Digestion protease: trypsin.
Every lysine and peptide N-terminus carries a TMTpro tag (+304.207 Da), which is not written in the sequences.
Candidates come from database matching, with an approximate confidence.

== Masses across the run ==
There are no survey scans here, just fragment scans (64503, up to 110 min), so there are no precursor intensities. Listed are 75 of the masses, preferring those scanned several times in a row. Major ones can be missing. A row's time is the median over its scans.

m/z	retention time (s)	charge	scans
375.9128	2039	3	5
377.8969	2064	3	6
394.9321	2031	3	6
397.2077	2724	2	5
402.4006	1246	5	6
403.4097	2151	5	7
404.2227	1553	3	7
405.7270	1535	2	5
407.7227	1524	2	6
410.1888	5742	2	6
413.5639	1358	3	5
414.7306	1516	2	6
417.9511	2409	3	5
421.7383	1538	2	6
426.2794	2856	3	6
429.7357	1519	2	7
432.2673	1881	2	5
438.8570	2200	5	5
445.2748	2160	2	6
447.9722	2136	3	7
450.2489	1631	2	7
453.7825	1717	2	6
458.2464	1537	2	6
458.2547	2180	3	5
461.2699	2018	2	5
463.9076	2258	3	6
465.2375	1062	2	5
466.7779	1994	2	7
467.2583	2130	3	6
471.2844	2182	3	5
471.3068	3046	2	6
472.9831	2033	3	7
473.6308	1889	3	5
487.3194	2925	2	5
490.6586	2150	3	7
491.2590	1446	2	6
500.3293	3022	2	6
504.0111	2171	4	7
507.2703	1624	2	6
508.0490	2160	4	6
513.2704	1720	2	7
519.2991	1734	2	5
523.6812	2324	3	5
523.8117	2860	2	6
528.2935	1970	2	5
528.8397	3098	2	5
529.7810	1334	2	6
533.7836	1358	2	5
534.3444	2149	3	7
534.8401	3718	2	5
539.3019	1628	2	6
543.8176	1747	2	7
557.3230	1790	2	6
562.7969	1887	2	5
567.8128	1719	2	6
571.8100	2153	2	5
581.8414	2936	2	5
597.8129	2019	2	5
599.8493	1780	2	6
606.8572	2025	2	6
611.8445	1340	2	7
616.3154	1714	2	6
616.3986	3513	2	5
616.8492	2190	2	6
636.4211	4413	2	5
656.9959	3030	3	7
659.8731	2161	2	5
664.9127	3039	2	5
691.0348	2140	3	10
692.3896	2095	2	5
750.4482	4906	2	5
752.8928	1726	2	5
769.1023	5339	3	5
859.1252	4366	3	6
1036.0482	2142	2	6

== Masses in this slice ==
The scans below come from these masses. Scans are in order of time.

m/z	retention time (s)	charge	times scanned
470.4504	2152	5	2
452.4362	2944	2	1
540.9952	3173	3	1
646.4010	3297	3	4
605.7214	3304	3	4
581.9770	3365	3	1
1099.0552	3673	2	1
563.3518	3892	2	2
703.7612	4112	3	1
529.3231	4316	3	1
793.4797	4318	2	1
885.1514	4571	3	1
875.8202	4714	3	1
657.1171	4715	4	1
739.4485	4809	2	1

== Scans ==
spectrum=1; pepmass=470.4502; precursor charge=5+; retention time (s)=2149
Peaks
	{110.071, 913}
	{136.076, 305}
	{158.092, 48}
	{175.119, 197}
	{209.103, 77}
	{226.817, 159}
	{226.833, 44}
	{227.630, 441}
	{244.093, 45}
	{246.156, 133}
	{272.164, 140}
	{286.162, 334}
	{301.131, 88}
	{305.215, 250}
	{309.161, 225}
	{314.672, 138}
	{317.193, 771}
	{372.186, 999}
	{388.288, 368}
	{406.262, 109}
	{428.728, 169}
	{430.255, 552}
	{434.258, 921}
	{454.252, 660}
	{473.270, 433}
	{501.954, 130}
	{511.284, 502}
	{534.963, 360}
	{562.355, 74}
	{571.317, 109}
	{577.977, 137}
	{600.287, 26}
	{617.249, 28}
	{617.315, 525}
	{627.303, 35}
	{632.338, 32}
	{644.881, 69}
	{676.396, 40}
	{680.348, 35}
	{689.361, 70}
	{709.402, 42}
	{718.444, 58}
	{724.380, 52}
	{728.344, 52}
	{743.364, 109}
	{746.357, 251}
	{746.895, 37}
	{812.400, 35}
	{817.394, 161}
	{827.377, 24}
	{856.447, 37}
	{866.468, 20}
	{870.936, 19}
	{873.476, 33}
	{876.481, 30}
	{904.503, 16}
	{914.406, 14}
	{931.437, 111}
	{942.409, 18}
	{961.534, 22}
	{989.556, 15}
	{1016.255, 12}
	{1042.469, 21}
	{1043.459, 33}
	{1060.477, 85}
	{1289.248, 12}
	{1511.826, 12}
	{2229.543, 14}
Assigned peaks: 175.12 is y1 +R; 246.16 is y2 +A; 317.19 is y3 +A; 454.25 is y4 +H; 227.63 is y4(2+); 617.32 is y5 +Y; 309.16 is y5(2+); 746.36 is y6 +E; 817.39 is y7 +A; 931.44 is y8 +N; 1060.48 is y9 +E; 746.90 is y10(2+) +K; 434.26 is b1 +E; 571.32 is b2 +H; 286.16 is b2(2+); 314.67 is b3(2+) +G; 743.36 is b4 +D; 372.19 is b4(2+); 856.45 is b5 +L; 428.73 is b5(2+); 644.88 is b6(2+) +K; 430.26 is b6(3+); 709.40 is b7(2+) +E; 473.27 is b7(3+); 511.28 is b8(3+) +N; 534.96 is b9(3+) +A; 866.47 is b10(2+) +E; 577.98 is b10(3+); 158.09 is y1-NH3; 600.29 is y5-NH3; 728.34 is y6-H2O; 914.41 is y8-NH3; 1042.47 is y9-H2O; 1043.46 is y9-NH3; 406.26 is a1; 209.10 is int HA; 244.09 is int EN; 301.13 is int YH; 562.36 is int KE; 676.40 is int KEN; 718.44 is int GDLK; 110.07 is H immonium; 136.08 is Y immonium; 305.22 is whole tag
Candidate sequences: {"EHGDLKENAEYHAAR": 0.99}

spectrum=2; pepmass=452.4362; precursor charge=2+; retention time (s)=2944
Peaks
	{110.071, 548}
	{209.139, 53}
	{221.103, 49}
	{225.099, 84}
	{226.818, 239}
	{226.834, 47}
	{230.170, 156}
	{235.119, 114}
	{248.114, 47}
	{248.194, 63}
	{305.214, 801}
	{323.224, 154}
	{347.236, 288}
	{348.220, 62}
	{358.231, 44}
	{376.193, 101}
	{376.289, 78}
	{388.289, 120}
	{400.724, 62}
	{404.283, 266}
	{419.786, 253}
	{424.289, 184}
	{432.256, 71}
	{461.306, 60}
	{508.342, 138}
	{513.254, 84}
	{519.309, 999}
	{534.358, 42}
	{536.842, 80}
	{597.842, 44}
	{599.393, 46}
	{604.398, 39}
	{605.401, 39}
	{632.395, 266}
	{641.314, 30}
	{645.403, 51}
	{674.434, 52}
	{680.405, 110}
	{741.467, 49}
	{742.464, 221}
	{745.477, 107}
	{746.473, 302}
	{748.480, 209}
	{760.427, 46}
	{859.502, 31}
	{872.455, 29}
Assigned peaks: no assignments
Candidate sequences: unidentified

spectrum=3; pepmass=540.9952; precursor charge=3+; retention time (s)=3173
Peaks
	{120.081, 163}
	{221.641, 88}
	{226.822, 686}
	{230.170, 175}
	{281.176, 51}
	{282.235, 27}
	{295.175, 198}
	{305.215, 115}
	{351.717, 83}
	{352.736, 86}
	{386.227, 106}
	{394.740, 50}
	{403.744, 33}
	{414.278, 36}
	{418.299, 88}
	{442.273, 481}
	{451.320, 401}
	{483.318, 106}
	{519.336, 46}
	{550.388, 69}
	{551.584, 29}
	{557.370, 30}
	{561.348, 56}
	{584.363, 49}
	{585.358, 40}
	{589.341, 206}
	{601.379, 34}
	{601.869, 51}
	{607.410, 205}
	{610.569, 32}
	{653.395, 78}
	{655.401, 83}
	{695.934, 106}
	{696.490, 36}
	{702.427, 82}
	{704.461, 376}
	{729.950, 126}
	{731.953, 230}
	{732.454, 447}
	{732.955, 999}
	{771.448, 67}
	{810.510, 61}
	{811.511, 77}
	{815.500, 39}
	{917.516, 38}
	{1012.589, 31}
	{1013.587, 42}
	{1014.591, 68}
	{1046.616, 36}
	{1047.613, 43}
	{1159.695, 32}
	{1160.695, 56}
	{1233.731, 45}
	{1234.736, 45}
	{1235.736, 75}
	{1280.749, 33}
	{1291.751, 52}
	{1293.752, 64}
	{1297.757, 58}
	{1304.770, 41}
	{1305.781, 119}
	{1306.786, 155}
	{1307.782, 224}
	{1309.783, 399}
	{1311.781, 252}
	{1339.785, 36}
Assigned peaks: 451.32 is y1 +K; 550.39 is y2 +V; 607.41 is y3 +G; 704.46 is y4 +P; 352.74 is y4(2+); 442.27 is b1 +H; 221.64 is b1(2+); 589.34 is b2 +F; 295.18 is b2(2+); 702.43 is b3 +L; 351.72 is b3(2+); 917.52 is b5 +SQ; 815.50 is y5-NH3; 771.45 is b4-H2O; 386.23 is b4-H2O(2+); 414.28 is a1; 561.35 is a2; 120.08 is F immonium; 305.22 is whole tag
Candidate sequences: {"HFLSQPGVK": 0.99}

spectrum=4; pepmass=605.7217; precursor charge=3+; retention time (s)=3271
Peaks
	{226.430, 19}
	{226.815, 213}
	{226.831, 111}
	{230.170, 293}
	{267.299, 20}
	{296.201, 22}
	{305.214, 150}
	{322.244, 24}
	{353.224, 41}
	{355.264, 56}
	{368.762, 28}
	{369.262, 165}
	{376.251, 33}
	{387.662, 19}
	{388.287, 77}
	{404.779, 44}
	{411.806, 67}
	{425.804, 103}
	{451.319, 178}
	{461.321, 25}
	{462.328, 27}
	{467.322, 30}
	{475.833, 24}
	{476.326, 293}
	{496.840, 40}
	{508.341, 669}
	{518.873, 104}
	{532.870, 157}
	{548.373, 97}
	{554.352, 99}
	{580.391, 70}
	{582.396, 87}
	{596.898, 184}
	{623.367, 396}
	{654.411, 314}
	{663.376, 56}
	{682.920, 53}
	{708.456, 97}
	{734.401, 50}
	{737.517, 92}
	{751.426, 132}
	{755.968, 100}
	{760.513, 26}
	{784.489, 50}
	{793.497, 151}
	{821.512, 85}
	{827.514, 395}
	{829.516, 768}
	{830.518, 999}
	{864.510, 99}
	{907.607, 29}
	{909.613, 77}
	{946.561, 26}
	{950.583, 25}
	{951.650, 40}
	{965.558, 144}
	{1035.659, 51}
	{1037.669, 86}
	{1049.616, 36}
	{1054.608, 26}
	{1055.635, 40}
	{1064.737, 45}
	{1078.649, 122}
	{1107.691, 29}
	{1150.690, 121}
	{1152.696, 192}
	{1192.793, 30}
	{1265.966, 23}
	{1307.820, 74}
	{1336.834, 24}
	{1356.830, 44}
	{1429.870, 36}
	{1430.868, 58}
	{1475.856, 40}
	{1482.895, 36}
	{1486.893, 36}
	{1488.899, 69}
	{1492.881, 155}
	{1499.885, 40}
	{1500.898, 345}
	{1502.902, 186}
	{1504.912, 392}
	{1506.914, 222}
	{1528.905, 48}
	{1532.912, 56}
Assigned peaks: 451.32 is y1 +K; 508.34 is y2 +G; 623.37 is y3 +N[+0.9840]; 751.43 is y4 +Q; 864.51 is y5 +L; 965.56 is y6 +T; 1078.65 is y7 +I; 737.52 is b1 +K; 369.26 is b1(2+); 425.80 is b2(2+) +I; 951.65 is b3 +T; 476.33 is b3(2+); 1064.74 is b4 +L; 532.87 is b4(2+); 1192.79 is b5 +Q; 596.90 is b5(2+); 1307.82 is b6 +N[+0.9840]; 654.41 is b6(2+); 682.92 is b7(2+) +G; 734.40 is y4-NH3; 467.32 is b3-H2O(2+); 305.21 is whole tag
Candidate sequences: {"KITLQN[+0.9840]GK": 0.99}

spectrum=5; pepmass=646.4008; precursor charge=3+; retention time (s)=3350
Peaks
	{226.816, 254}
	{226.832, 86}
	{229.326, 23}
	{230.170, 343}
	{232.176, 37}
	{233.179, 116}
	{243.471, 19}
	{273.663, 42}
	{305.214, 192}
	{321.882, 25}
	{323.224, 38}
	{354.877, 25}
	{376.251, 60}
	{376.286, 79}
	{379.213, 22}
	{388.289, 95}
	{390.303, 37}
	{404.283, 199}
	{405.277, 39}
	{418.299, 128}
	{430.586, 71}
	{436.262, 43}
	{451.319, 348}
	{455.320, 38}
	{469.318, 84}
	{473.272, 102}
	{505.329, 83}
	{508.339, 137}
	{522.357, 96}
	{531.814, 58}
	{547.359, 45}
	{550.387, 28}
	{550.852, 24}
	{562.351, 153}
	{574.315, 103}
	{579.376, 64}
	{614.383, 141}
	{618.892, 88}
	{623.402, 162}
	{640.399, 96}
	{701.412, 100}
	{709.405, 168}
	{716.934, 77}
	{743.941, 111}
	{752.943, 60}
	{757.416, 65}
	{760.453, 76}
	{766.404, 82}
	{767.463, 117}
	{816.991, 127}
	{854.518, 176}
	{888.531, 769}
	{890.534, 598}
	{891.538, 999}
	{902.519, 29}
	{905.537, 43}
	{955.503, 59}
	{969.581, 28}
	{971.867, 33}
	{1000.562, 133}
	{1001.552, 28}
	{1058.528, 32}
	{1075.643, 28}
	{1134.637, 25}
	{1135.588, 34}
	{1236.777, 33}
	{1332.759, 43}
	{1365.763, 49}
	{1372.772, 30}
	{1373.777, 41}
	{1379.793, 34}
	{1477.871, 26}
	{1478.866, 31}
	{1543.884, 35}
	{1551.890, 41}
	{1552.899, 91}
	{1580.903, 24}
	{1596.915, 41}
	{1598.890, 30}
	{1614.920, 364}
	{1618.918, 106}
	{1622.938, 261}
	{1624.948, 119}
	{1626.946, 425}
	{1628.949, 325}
Assigned peaks: 451.32 is y1 +K; 614.38 is y2 +Y; 701.41 is y3 +S; 1000.56 is y6 +GEL; 716.93 is y7(2+) +K; 767.46 is y8(2+) +T; 404.28 is b1 +V; 505.33 is b2 +T; 469.32 is b3(2+) +K; 562.35 is b5(2+) +GE; 1236.78 is b6 +L; 618.89 is b6(2+); 743.94 is b8(2+) +SY; 376.29 is a1; 640.40 is parent-H2O(3+); 305.21 is whole tag
Candidate sequences: {"VTKGELSYK": 0.99}

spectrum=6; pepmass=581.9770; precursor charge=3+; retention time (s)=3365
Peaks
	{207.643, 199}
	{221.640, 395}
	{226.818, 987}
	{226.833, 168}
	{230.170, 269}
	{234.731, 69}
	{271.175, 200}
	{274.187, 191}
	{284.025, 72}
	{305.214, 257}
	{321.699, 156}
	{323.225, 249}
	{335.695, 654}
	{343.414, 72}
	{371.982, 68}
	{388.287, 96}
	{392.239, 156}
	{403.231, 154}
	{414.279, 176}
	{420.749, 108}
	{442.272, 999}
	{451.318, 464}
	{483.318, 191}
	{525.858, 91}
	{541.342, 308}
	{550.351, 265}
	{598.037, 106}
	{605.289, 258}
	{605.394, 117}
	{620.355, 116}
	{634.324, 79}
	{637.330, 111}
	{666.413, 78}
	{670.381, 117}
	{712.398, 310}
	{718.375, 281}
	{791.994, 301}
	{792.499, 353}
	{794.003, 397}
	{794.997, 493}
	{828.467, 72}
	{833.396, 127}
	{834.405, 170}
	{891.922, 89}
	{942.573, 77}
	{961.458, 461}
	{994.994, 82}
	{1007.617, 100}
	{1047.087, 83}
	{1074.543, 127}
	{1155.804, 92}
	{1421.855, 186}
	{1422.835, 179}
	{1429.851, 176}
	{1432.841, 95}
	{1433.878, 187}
Assigned peaks: 274.19 is y2 +VR; 403.23 is y3 +E; 605.29 is y5 +SD; 718.38 is y6 +I; 833.40 is y7 +D; 961.46 is y9 +GA; 1074.54 is y10 +L; 442.27 is b1 +H; 221.64 is b1(2+); 541.34 is b2 +V; 271.18 is b2(2+); 670.38 is b3 +E; 335.70 is b3(2+); 392.24 is b4(2+) +L; 420.75 is b5(2+) +G; 414.28 is a1; 305.21 is whole tag
Candidate sequences: {"HVELGADISDEVR": 0.99}

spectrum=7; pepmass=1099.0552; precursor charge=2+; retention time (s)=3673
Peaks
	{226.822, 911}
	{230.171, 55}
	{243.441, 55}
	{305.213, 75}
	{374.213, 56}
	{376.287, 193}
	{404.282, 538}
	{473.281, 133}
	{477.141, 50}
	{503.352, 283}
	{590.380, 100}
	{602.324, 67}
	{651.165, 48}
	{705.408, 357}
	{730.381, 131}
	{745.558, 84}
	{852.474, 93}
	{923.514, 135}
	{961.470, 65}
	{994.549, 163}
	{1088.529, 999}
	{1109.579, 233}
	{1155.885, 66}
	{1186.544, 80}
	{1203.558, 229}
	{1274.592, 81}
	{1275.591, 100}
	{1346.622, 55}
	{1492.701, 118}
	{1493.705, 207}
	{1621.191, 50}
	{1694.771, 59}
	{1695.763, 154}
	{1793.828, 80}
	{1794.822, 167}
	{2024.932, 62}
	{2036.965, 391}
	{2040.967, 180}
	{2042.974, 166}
Assigned peaks: 374.21 is y4; 473.28 is y5 +V; 602.32 is y6 +E; 730.38 is y7 +Q; 1088.53 is y11; 1203.56 is y12 +N[+0.9840]; 1274.59 is y13 +A; 1492.70 is y15 +FA; 1694.77 is y17 +SD; 1793.83 is y18 +V; 404.28 is b1 +V; 503.35 is b2 +V; 590.38 is b3 +S; 705.41 is b4 +D; 852.47 is b5 +F; 923.51 is b6 +A; 994.55 is b7 +A; 1109.58 is b8 +N[+0.9840]; 376.29 is a1; 305.21 is whole tag; 1275.59 is y13 M+1; 1493.71 is y15 M+1; 1794.82 is y18 M+1
Candidate sequences: {"VVSDFAAN[+0.9840]GATEQEVAAGR": 0.99}

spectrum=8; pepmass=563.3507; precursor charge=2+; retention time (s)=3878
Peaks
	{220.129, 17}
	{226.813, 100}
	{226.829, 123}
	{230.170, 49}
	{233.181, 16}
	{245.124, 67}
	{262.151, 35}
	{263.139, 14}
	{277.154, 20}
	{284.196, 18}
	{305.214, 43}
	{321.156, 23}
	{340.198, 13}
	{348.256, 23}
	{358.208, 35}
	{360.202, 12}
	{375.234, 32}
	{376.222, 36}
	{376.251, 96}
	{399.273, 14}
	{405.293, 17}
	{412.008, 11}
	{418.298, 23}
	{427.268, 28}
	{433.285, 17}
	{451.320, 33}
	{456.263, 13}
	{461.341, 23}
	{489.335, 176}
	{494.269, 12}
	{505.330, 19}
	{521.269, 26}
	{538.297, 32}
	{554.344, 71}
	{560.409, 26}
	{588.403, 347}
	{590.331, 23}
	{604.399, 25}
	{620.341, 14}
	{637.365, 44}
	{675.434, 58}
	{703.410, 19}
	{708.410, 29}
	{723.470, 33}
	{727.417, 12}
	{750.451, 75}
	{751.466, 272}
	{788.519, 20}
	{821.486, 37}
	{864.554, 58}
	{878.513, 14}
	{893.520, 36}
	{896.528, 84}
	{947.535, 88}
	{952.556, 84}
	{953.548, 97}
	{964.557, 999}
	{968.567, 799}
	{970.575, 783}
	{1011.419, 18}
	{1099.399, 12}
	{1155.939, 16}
Assigned peaks: 262.15 is y2 +SR; 375.23 is y3 +L; 538.30 is y4 +Y; 637.37 is y5 +V; 750.45 is y6 +L; 376.25 is b1 +A; 489.34 is b2 +L; 588.40 is b3 +V; 751.47 is b4 +Y; 864.55 is b5 +L; 245.12 is y2-NH3; 358.21 is y3-NH3; 521.27 is y4-NH3; 620.34 is y5-NH3; 348.26 is a1; 461.34 is a2; 560.41 is a3; 723.47 is a4; 554.34 is parent-H2O(2+); 376.22 is int LVY; 305.21 is whole tag
Candidate sequences: {"ALVYLSR": 0.99}

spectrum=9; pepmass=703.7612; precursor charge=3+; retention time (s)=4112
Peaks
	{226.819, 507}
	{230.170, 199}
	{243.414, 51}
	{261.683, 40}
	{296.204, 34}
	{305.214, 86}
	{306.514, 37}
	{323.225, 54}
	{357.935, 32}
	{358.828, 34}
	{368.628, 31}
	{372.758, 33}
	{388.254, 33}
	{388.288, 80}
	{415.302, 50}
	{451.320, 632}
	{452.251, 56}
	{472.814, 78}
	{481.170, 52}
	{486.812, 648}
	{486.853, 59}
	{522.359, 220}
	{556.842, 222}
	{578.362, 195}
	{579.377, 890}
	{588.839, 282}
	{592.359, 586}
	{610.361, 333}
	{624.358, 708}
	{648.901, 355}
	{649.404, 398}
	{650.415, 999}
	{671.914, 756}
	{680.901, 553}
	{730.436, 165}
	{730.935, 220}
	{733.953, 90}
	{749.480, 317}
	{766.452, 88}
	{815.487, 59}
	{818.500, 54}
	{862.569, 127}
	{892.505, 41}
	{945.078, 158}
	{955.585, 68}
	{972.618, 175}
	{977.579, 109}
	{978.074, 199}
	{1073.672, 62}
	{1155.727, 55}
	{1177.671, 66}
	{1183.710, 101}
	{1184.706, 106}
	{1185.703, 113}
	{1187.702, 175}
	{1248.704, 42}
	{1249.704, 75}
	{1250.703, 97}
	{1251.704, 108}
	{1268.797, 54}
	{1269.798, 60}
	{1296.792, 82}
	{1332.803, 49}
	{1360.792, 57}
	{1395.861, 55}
Assigned peaks: 451.32 is y1 +K; 522.36 is y2 +A; 261.68 is y2(2+); 579.38 is y3 +G; 650.42 is y4 +A; 749.48 is y5 +V; 862.57 is y6 +L; 372.76 is b4(2+); 972.62 is b6 +LD; 486.81 is b6(2+); 588.84 is b8(2+) +M[+15.9949]G; 624.36 is b9(2+) +A; 1360.79 is b10 +L; 680.90 is b10(2+); 730.44 is b11(2+) +V; 766.45 is y13-H2O(2+); 955.59 is b6-NH3; 1183.71 is b9-CH4SO; 1296.79 is b10-CH4SO; 1395.86 is b11-CH4SO; 1332.80 is a10; 305.21 is whole tag; 730.94 is b11(2+) M+1; 1184.71 is b9-CH4SO M+1; 1185.70 is b9-CH4SO M+2
Candidate sequences: {"RVLALDM[+15.9949]GALVAGAK": 0.99}

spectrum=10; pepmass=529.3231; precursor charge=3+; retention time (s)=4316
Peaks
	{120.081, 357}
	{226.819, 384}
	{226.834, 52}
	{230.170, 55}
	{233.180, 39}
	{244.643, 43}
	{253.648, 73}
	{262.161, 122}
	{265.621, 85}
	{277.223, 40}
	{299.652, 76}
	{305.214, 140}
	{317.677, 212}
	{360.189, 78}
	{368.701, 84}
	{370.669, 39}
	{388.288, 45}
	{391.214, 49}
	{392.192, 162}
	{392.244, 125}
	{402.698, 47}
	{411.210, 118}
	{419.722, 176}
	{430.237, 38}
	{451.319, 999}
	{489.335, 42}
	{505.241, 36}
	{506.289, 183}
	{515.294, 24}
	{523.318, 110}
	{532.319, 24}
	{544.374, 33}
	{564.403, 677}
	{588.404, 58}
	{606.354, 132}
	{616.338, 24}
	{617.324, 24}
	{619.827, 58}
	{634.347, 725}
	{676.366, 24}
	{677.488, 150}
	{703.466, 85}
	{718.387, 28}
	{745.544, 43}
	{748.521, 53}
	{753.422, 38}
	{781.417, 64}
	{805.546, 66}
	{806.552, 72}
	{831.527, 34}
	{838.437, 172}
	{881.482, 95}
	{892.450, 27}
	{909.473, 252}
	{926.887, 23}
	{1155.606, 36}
Assigned peaks: 451.32 is y1 +K; 564.40 is y2 +L; 677.49 is y3 +L; 748.52 is y4 +A; 805.55 is y5 +G; 392.24 is b1 +S; 506.29 is b2 +N; 634.35 is b3 +Q; 781.42 is b4 +F; 838.44 is b5 +G; 909.47 is b6 +A; 616.34 is b3-H2O; 617.32 is b3-NH3; 892.45 is b6-NH3; 606.35 is a3; 753.42 is a4; 881.48 is a6; 523.32 is parent-H2O(3+); 120.08 is F immonium; 305.21 is whole tag
Candidate sequences: {"SNQFGALLK": 0.99}

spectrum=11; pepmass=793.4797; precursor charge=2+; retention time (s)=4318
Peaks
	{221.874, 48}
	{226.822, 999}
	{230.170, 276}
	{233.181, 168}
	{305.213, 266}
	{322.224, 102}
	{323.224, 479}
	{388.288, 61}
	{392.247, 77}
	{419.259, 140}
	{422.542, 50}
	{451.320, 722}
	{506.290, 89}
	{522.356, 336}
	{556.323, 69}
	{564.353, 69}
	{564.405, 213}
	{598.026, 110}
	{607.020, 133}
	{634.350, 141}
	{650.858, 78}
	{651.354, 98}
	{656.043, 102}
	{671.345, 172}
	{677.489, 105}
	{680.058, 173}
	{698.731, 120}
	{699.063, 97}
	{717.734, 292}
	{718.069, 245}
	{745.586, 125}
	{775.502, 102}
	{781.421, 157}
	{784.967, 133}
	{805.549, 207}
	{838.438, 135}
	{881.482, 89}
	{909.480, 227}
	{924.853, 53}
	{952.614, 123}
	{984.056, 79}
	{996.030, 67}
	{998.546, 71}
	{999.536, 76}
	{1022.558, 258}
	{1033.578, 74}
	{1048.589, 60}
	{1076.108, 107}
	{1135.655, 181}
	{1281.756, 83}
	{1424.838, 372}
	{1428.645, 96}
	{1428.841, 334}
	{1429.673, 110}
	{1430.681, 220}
The same neutral mass as scan 10, in a different charge state and at about the same time. The peaks in common include that scan's b3, b4, b5, b6, y1, y2, y3 and y5.
Assigned peaks: 451.32 is y1 +K; 564.41 is y2 +L; 677.49 is y3 +L; 805.55 is y5 +GA; 952.61 is y6 +F; 392.25 is b1 +S; 506.29 is b2 +N; 634.35 is b3 +Q; 781.42 is b4 +F; 838.44 is b5 +G; 909.48 is b6 +A; 1022.56 is b7 +L; 1135.66 is b8 +L; 881.48 is a6; 784.97 is parent-NH3(2+); 305.21 is whole tag
Candidate sequences: {"SNQFGALLK": 0.99}

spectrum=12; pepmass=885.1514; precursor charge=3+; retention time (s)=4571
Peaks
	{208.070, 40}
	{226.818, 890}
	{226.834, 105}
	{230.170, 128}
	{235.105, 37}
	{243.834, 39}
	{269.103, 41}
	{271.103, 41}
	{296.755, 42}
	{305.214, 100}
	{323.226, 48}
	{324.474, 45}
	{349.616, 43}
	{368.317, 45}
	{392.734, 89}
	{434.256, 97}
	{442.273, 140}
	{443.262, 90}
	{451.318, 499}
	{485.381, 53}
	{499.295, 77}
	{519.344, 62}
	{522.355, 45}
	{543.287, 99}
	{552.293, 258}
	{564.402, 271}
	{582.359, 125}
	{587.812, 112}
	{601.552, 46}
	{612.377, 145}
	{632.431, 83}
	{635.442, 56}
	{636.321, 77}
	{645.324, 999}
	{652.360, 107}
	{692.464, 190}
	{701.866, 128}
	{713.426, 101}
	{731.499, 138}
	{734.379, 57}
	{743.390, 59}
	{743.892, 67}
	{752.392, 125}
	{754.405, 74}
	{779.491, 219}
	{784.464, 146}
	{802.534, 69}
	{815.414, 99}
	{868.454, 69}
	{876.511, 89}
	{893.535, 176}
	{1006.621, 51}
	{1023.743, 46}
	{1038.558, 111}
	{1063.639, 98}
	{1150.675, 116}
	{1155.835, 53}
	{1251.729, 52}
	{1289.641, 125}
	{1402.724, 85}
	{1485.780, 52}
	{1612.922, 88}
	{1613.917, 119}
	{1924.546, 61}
Assigned peaks: 451.32 is y1 +K; 564.40 is y2 +I; 635.44 is y3 +A; 692.46 is y4 +G; 779.49 is y5 +S; 893.54 is y6 +N; 1006.62 is y7 +L; 1063.64 is y8 +G; 1150.68 is y9 +S; 1251.73 is y10 +T; 442.27 is b1 +H; 499.30 is b2 +G; 612.38 is b3 +I; 713.43 is b4 +T; 784.46 is b5 +A; 392.73 is b5(2+); 443.26 is b6(2+) +T; 552.29 is b7(2+) +W[+31.9898]; 587.81 is b8(2+) +A; 1289.64 is b9 +D; 645.32 is b9(2+); 1402.72 is b10 +L; 701.87 is b10(2+); 752.39 is b11(2+) +T; 876.51 is y6-NH3; 434.26 is b6-H2O(2+); 543.29 is b7-H2O(2+); 636.32 is b9-H2O(2+); 743.39 is b11-H2O(2+); 815.41 is b13-H2O(2+); 305.21 is whole tag; 743.89 is b11-H2O(2+) M+1
Candidate sequences: {"HGITATW[+31.9898]ADLTSGLNSGAIK": 0.90}

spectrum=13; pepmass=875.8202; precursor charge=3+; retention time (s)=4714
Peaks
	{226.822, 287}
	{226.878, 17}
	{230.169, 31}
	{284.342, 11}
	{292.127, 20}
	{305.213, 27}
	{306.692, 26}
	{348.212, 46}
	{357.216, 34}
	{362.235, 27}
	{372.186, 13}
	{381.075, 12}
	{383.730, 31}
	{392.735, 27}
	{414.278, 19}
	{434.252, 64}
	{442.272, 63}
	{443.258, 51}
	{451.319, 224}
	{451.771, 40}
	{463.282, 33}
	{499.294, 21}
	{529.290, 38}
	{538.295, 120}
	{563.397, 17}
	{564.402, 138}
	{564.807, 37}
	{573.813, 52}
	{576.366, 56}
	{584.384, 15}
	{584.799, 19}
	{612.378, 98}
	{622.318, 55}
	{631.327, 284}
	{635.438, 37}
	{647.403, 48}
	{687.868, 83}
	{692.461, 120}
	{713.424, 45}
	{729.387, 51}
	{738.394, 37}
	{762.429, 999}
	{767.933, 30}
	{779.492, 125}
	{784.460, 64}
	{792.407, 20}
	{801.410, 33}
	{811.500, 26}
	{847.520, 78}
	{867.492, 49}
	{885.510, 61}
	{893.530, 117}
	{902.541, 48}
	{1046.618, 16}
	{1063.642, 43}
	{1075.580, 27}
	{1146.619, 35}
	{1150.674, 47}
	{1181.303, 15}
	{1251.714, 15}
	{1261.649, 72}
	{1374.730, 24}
Relative to scan 12, the neutral mass is about 27.99 Da lighter. The peaks in common include that scan's y2, y3, y4, y5, y6, y8, y9 and y10. Moved by the same mass, divided by the ion's charge: scan 12's b7(2+) to 538.30, b8(2+) to 573.81, b9 to 1261.65, b9(2+) to 631.33, b10 to 1374.73.
Assigned peaks: 451.32 is y1 +K; 564.40 is y2 +I; 635.44 is y3 +A; 692.46 is y4 +G; 779.49 is y5 +S; 893.53 is y6 +N; 1063.64 is y8 +GL; 1150.67 is y9 +S; 1251.71 is y10 +T; 442.27 is b1 +H; 499.29 is b2 +G; 612.38 is b3 +I; 306.69 is b3(2+); 713.42 is b4 +T; 357.22 is b4(2+); 784.46 is b5 +A; 392.74 is b5(2+); 885.51 is b6 +T; 443.26 is b6(2+); 1075.58 is b7 +W[+3.9949]; 538.30 is b7(2+); 1146.62 is b8 +A; 573.81 is b8(2+); 1261.65 is b9 +D; 631.33 is b9(2+); 1374.73 is b10 +L; 687.87 is b10(2+); 738.39 is b11(2+) +T; 1046.62 is y8-NH3; 348.21 is b4-H2O(2+); 383.73 is b5-H2O(2+); 867.49 is b6-H2O; 434.25 is b6-H2O(2+); 529.29 is b7-H2O(2+); 564.81 is b8-H2O(2+); 622.32 is b9-H2O(2+); 729.39 is b11-H2O(2+); 801.41 is b13-H2O(2+); 414.28 is a1; 584.38 is a3; 292.13 is int TW[+3.9949]; 372.19 is int SGLN; 305.21 is whole tag
Candidate sequences: {"HGITATW[+3.9949]ADLTSGLNSGAIK": 0.90}

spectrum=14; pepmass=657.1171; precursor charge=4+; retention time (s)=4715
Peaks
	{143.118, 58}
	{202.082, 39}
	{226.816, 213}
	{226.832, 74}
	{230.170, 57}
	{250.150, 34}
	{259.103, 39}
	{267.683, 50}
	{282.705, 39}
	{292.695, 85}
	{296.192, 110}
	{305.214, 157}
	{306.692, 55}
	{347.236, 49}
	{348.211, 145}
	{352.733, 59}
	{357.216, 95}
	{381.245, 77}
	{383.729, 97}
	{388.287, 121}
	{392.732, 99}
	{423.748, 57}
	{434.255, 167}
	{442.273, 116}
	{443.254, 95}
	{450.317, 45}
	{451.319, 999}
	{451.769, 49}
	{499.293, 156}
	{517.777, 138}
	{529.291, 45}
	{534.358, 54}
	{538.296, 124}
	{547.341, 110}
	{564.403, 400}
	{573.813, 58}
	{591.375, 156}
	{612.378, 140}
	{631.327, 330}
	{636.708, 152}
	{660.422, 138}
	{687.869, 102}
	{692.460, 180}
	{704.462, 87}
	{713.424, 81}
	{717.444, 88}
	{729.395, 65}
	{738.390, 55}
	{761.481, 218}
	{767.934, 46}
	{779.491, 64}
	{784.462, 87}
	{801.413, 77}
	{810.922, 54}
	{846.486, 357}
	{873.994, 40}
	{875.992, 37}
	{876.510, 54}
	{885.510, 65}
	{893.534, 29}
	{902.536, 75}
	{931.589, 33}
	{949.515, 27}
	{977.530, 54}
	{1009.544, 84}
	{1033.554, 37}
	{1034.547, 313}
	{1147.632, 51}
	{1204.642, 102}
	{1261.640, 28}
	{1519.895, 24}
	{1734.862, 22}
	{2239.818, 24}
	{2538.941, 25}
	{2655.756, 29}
Same neutral mass as scan 13, in a different charge state and at about the same time. Shared peaks include that scan's b9(2+), b10(2+), b11(2+), y1, y2, y4, y5 and y6.
Assigned peaks: 451.32 is y1 +K; 564.40 is y2 +I; 282.71 is y2(2+); 692.46 is y4 +GA; 779.49 is y5 +S; 893.53 is y6 +N; 442.27 is b1 +H; 499.29 is b2 +G; 250.15 is b2(2+); 612.38 is b3 +I; 306.69 is b3(2+); 713.42 is b4 +T; 357.22 is b4(2+); 784.46 is b5 +A; 392.73 is b5(2+); 885.51 is b6 +T; 443.25 is b6(2+); 538.30 is b7(2+) +W[+3.9949]; 573.81 is b8(2+) +A; 1261.64 is b9 +D; 631.33 is b9(2+); 687.87 is b10(2+) +L; 738.39 is b11(2+) +T; 761.48 is y5-H2O; 381.25 is y5-H2O(2+); 876.51 is y6-NH3; 348.21 is b4-H2O(2+); 383.73 is b5-H2O(2+); 434.26 is b6-H2O(2+); 529.29 is b7-H2O(2+); 801.41 is b13-H2O(2+); 202.08 is int NS; 259.10 is int NSG; 305.21 is whole tag
Candidate sequences: {"HGITATW[+3.9949]ADLTSGLNSGAIK": 0.90}

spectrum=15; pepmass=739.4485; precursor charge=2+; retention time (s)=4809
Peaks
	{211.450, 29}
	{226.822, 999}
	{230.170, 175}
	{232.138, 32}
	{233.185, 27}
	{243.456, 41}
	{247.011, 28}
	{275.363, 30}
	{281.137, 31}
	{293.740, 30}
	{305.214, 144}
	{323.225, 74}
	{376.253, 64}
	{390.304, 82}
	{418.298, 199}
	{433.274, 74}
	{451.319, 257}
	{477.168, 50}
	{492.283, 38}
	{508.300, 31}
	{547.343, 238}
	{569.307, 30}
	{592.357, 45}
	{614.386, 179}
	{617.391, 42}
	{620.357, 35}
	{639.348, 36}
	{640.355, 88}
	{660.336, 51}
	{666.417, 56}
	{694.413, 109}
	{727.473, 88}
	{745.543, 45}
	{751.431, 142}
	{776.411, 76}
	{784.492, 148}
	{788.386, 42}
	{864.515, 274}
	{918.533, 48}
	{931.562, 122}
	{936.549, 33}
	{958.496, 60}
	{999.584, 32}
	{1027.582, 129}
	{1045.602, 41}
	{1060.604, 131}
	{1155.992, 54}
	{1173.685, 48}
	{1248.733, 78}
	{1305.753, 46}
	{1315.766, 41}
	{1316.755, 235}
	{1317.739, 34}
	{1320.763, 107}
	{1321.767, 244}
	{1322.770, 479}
Assigned peaks: 451.32 is y1 +K; 614.39 is y2 +Y; 727.47 is y3 +L; 784.49 is y4 +G; 931.56 is y5 +F; 1060.60 is y6 +E; 418.30 is b1 +L; 547.34 is b2 +E; 694.41 is b3 +F; 751.43 is b4 +G; 864.52 is b5 +L; 1027.58 is b6 +Y; 390.30 is a1; 666.42 is a3; 999.58 is a6; 305.21 is whole tag
Candidate sequences: {"LEFGLYK": 0.99}

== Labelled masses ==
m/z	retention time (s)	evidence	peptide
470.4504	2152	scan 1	EHGDLKENAEYHAAR
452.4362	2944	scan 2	unknown
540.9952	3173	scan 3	HFLSQPGVK
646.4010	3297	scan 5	VTKGELSYK
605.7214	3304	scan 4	KITLQN[+0.9840]GK
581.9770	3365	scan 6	HVELGADISDEVR
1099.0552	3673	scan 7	VVSDFAAN[+0.9840]GATEQEVAAGR
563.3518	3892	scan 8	ALVYLSR
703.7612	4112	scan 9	RVLALDM[+15.9949]GALVAGAK
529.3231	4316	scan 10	SNQFGALLK
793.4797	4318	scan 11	SNQFGALLK
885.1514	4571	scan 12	HGITATW[+31.9898]ADLTSGLNSGAIK
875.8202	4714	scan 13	HGITATW[+3.9949]ADLTSGLNSGAIK
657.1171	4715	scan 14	HGITATW[+3.9949]ADLTSGLNSGAIK
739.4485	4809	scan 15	LEFGLYK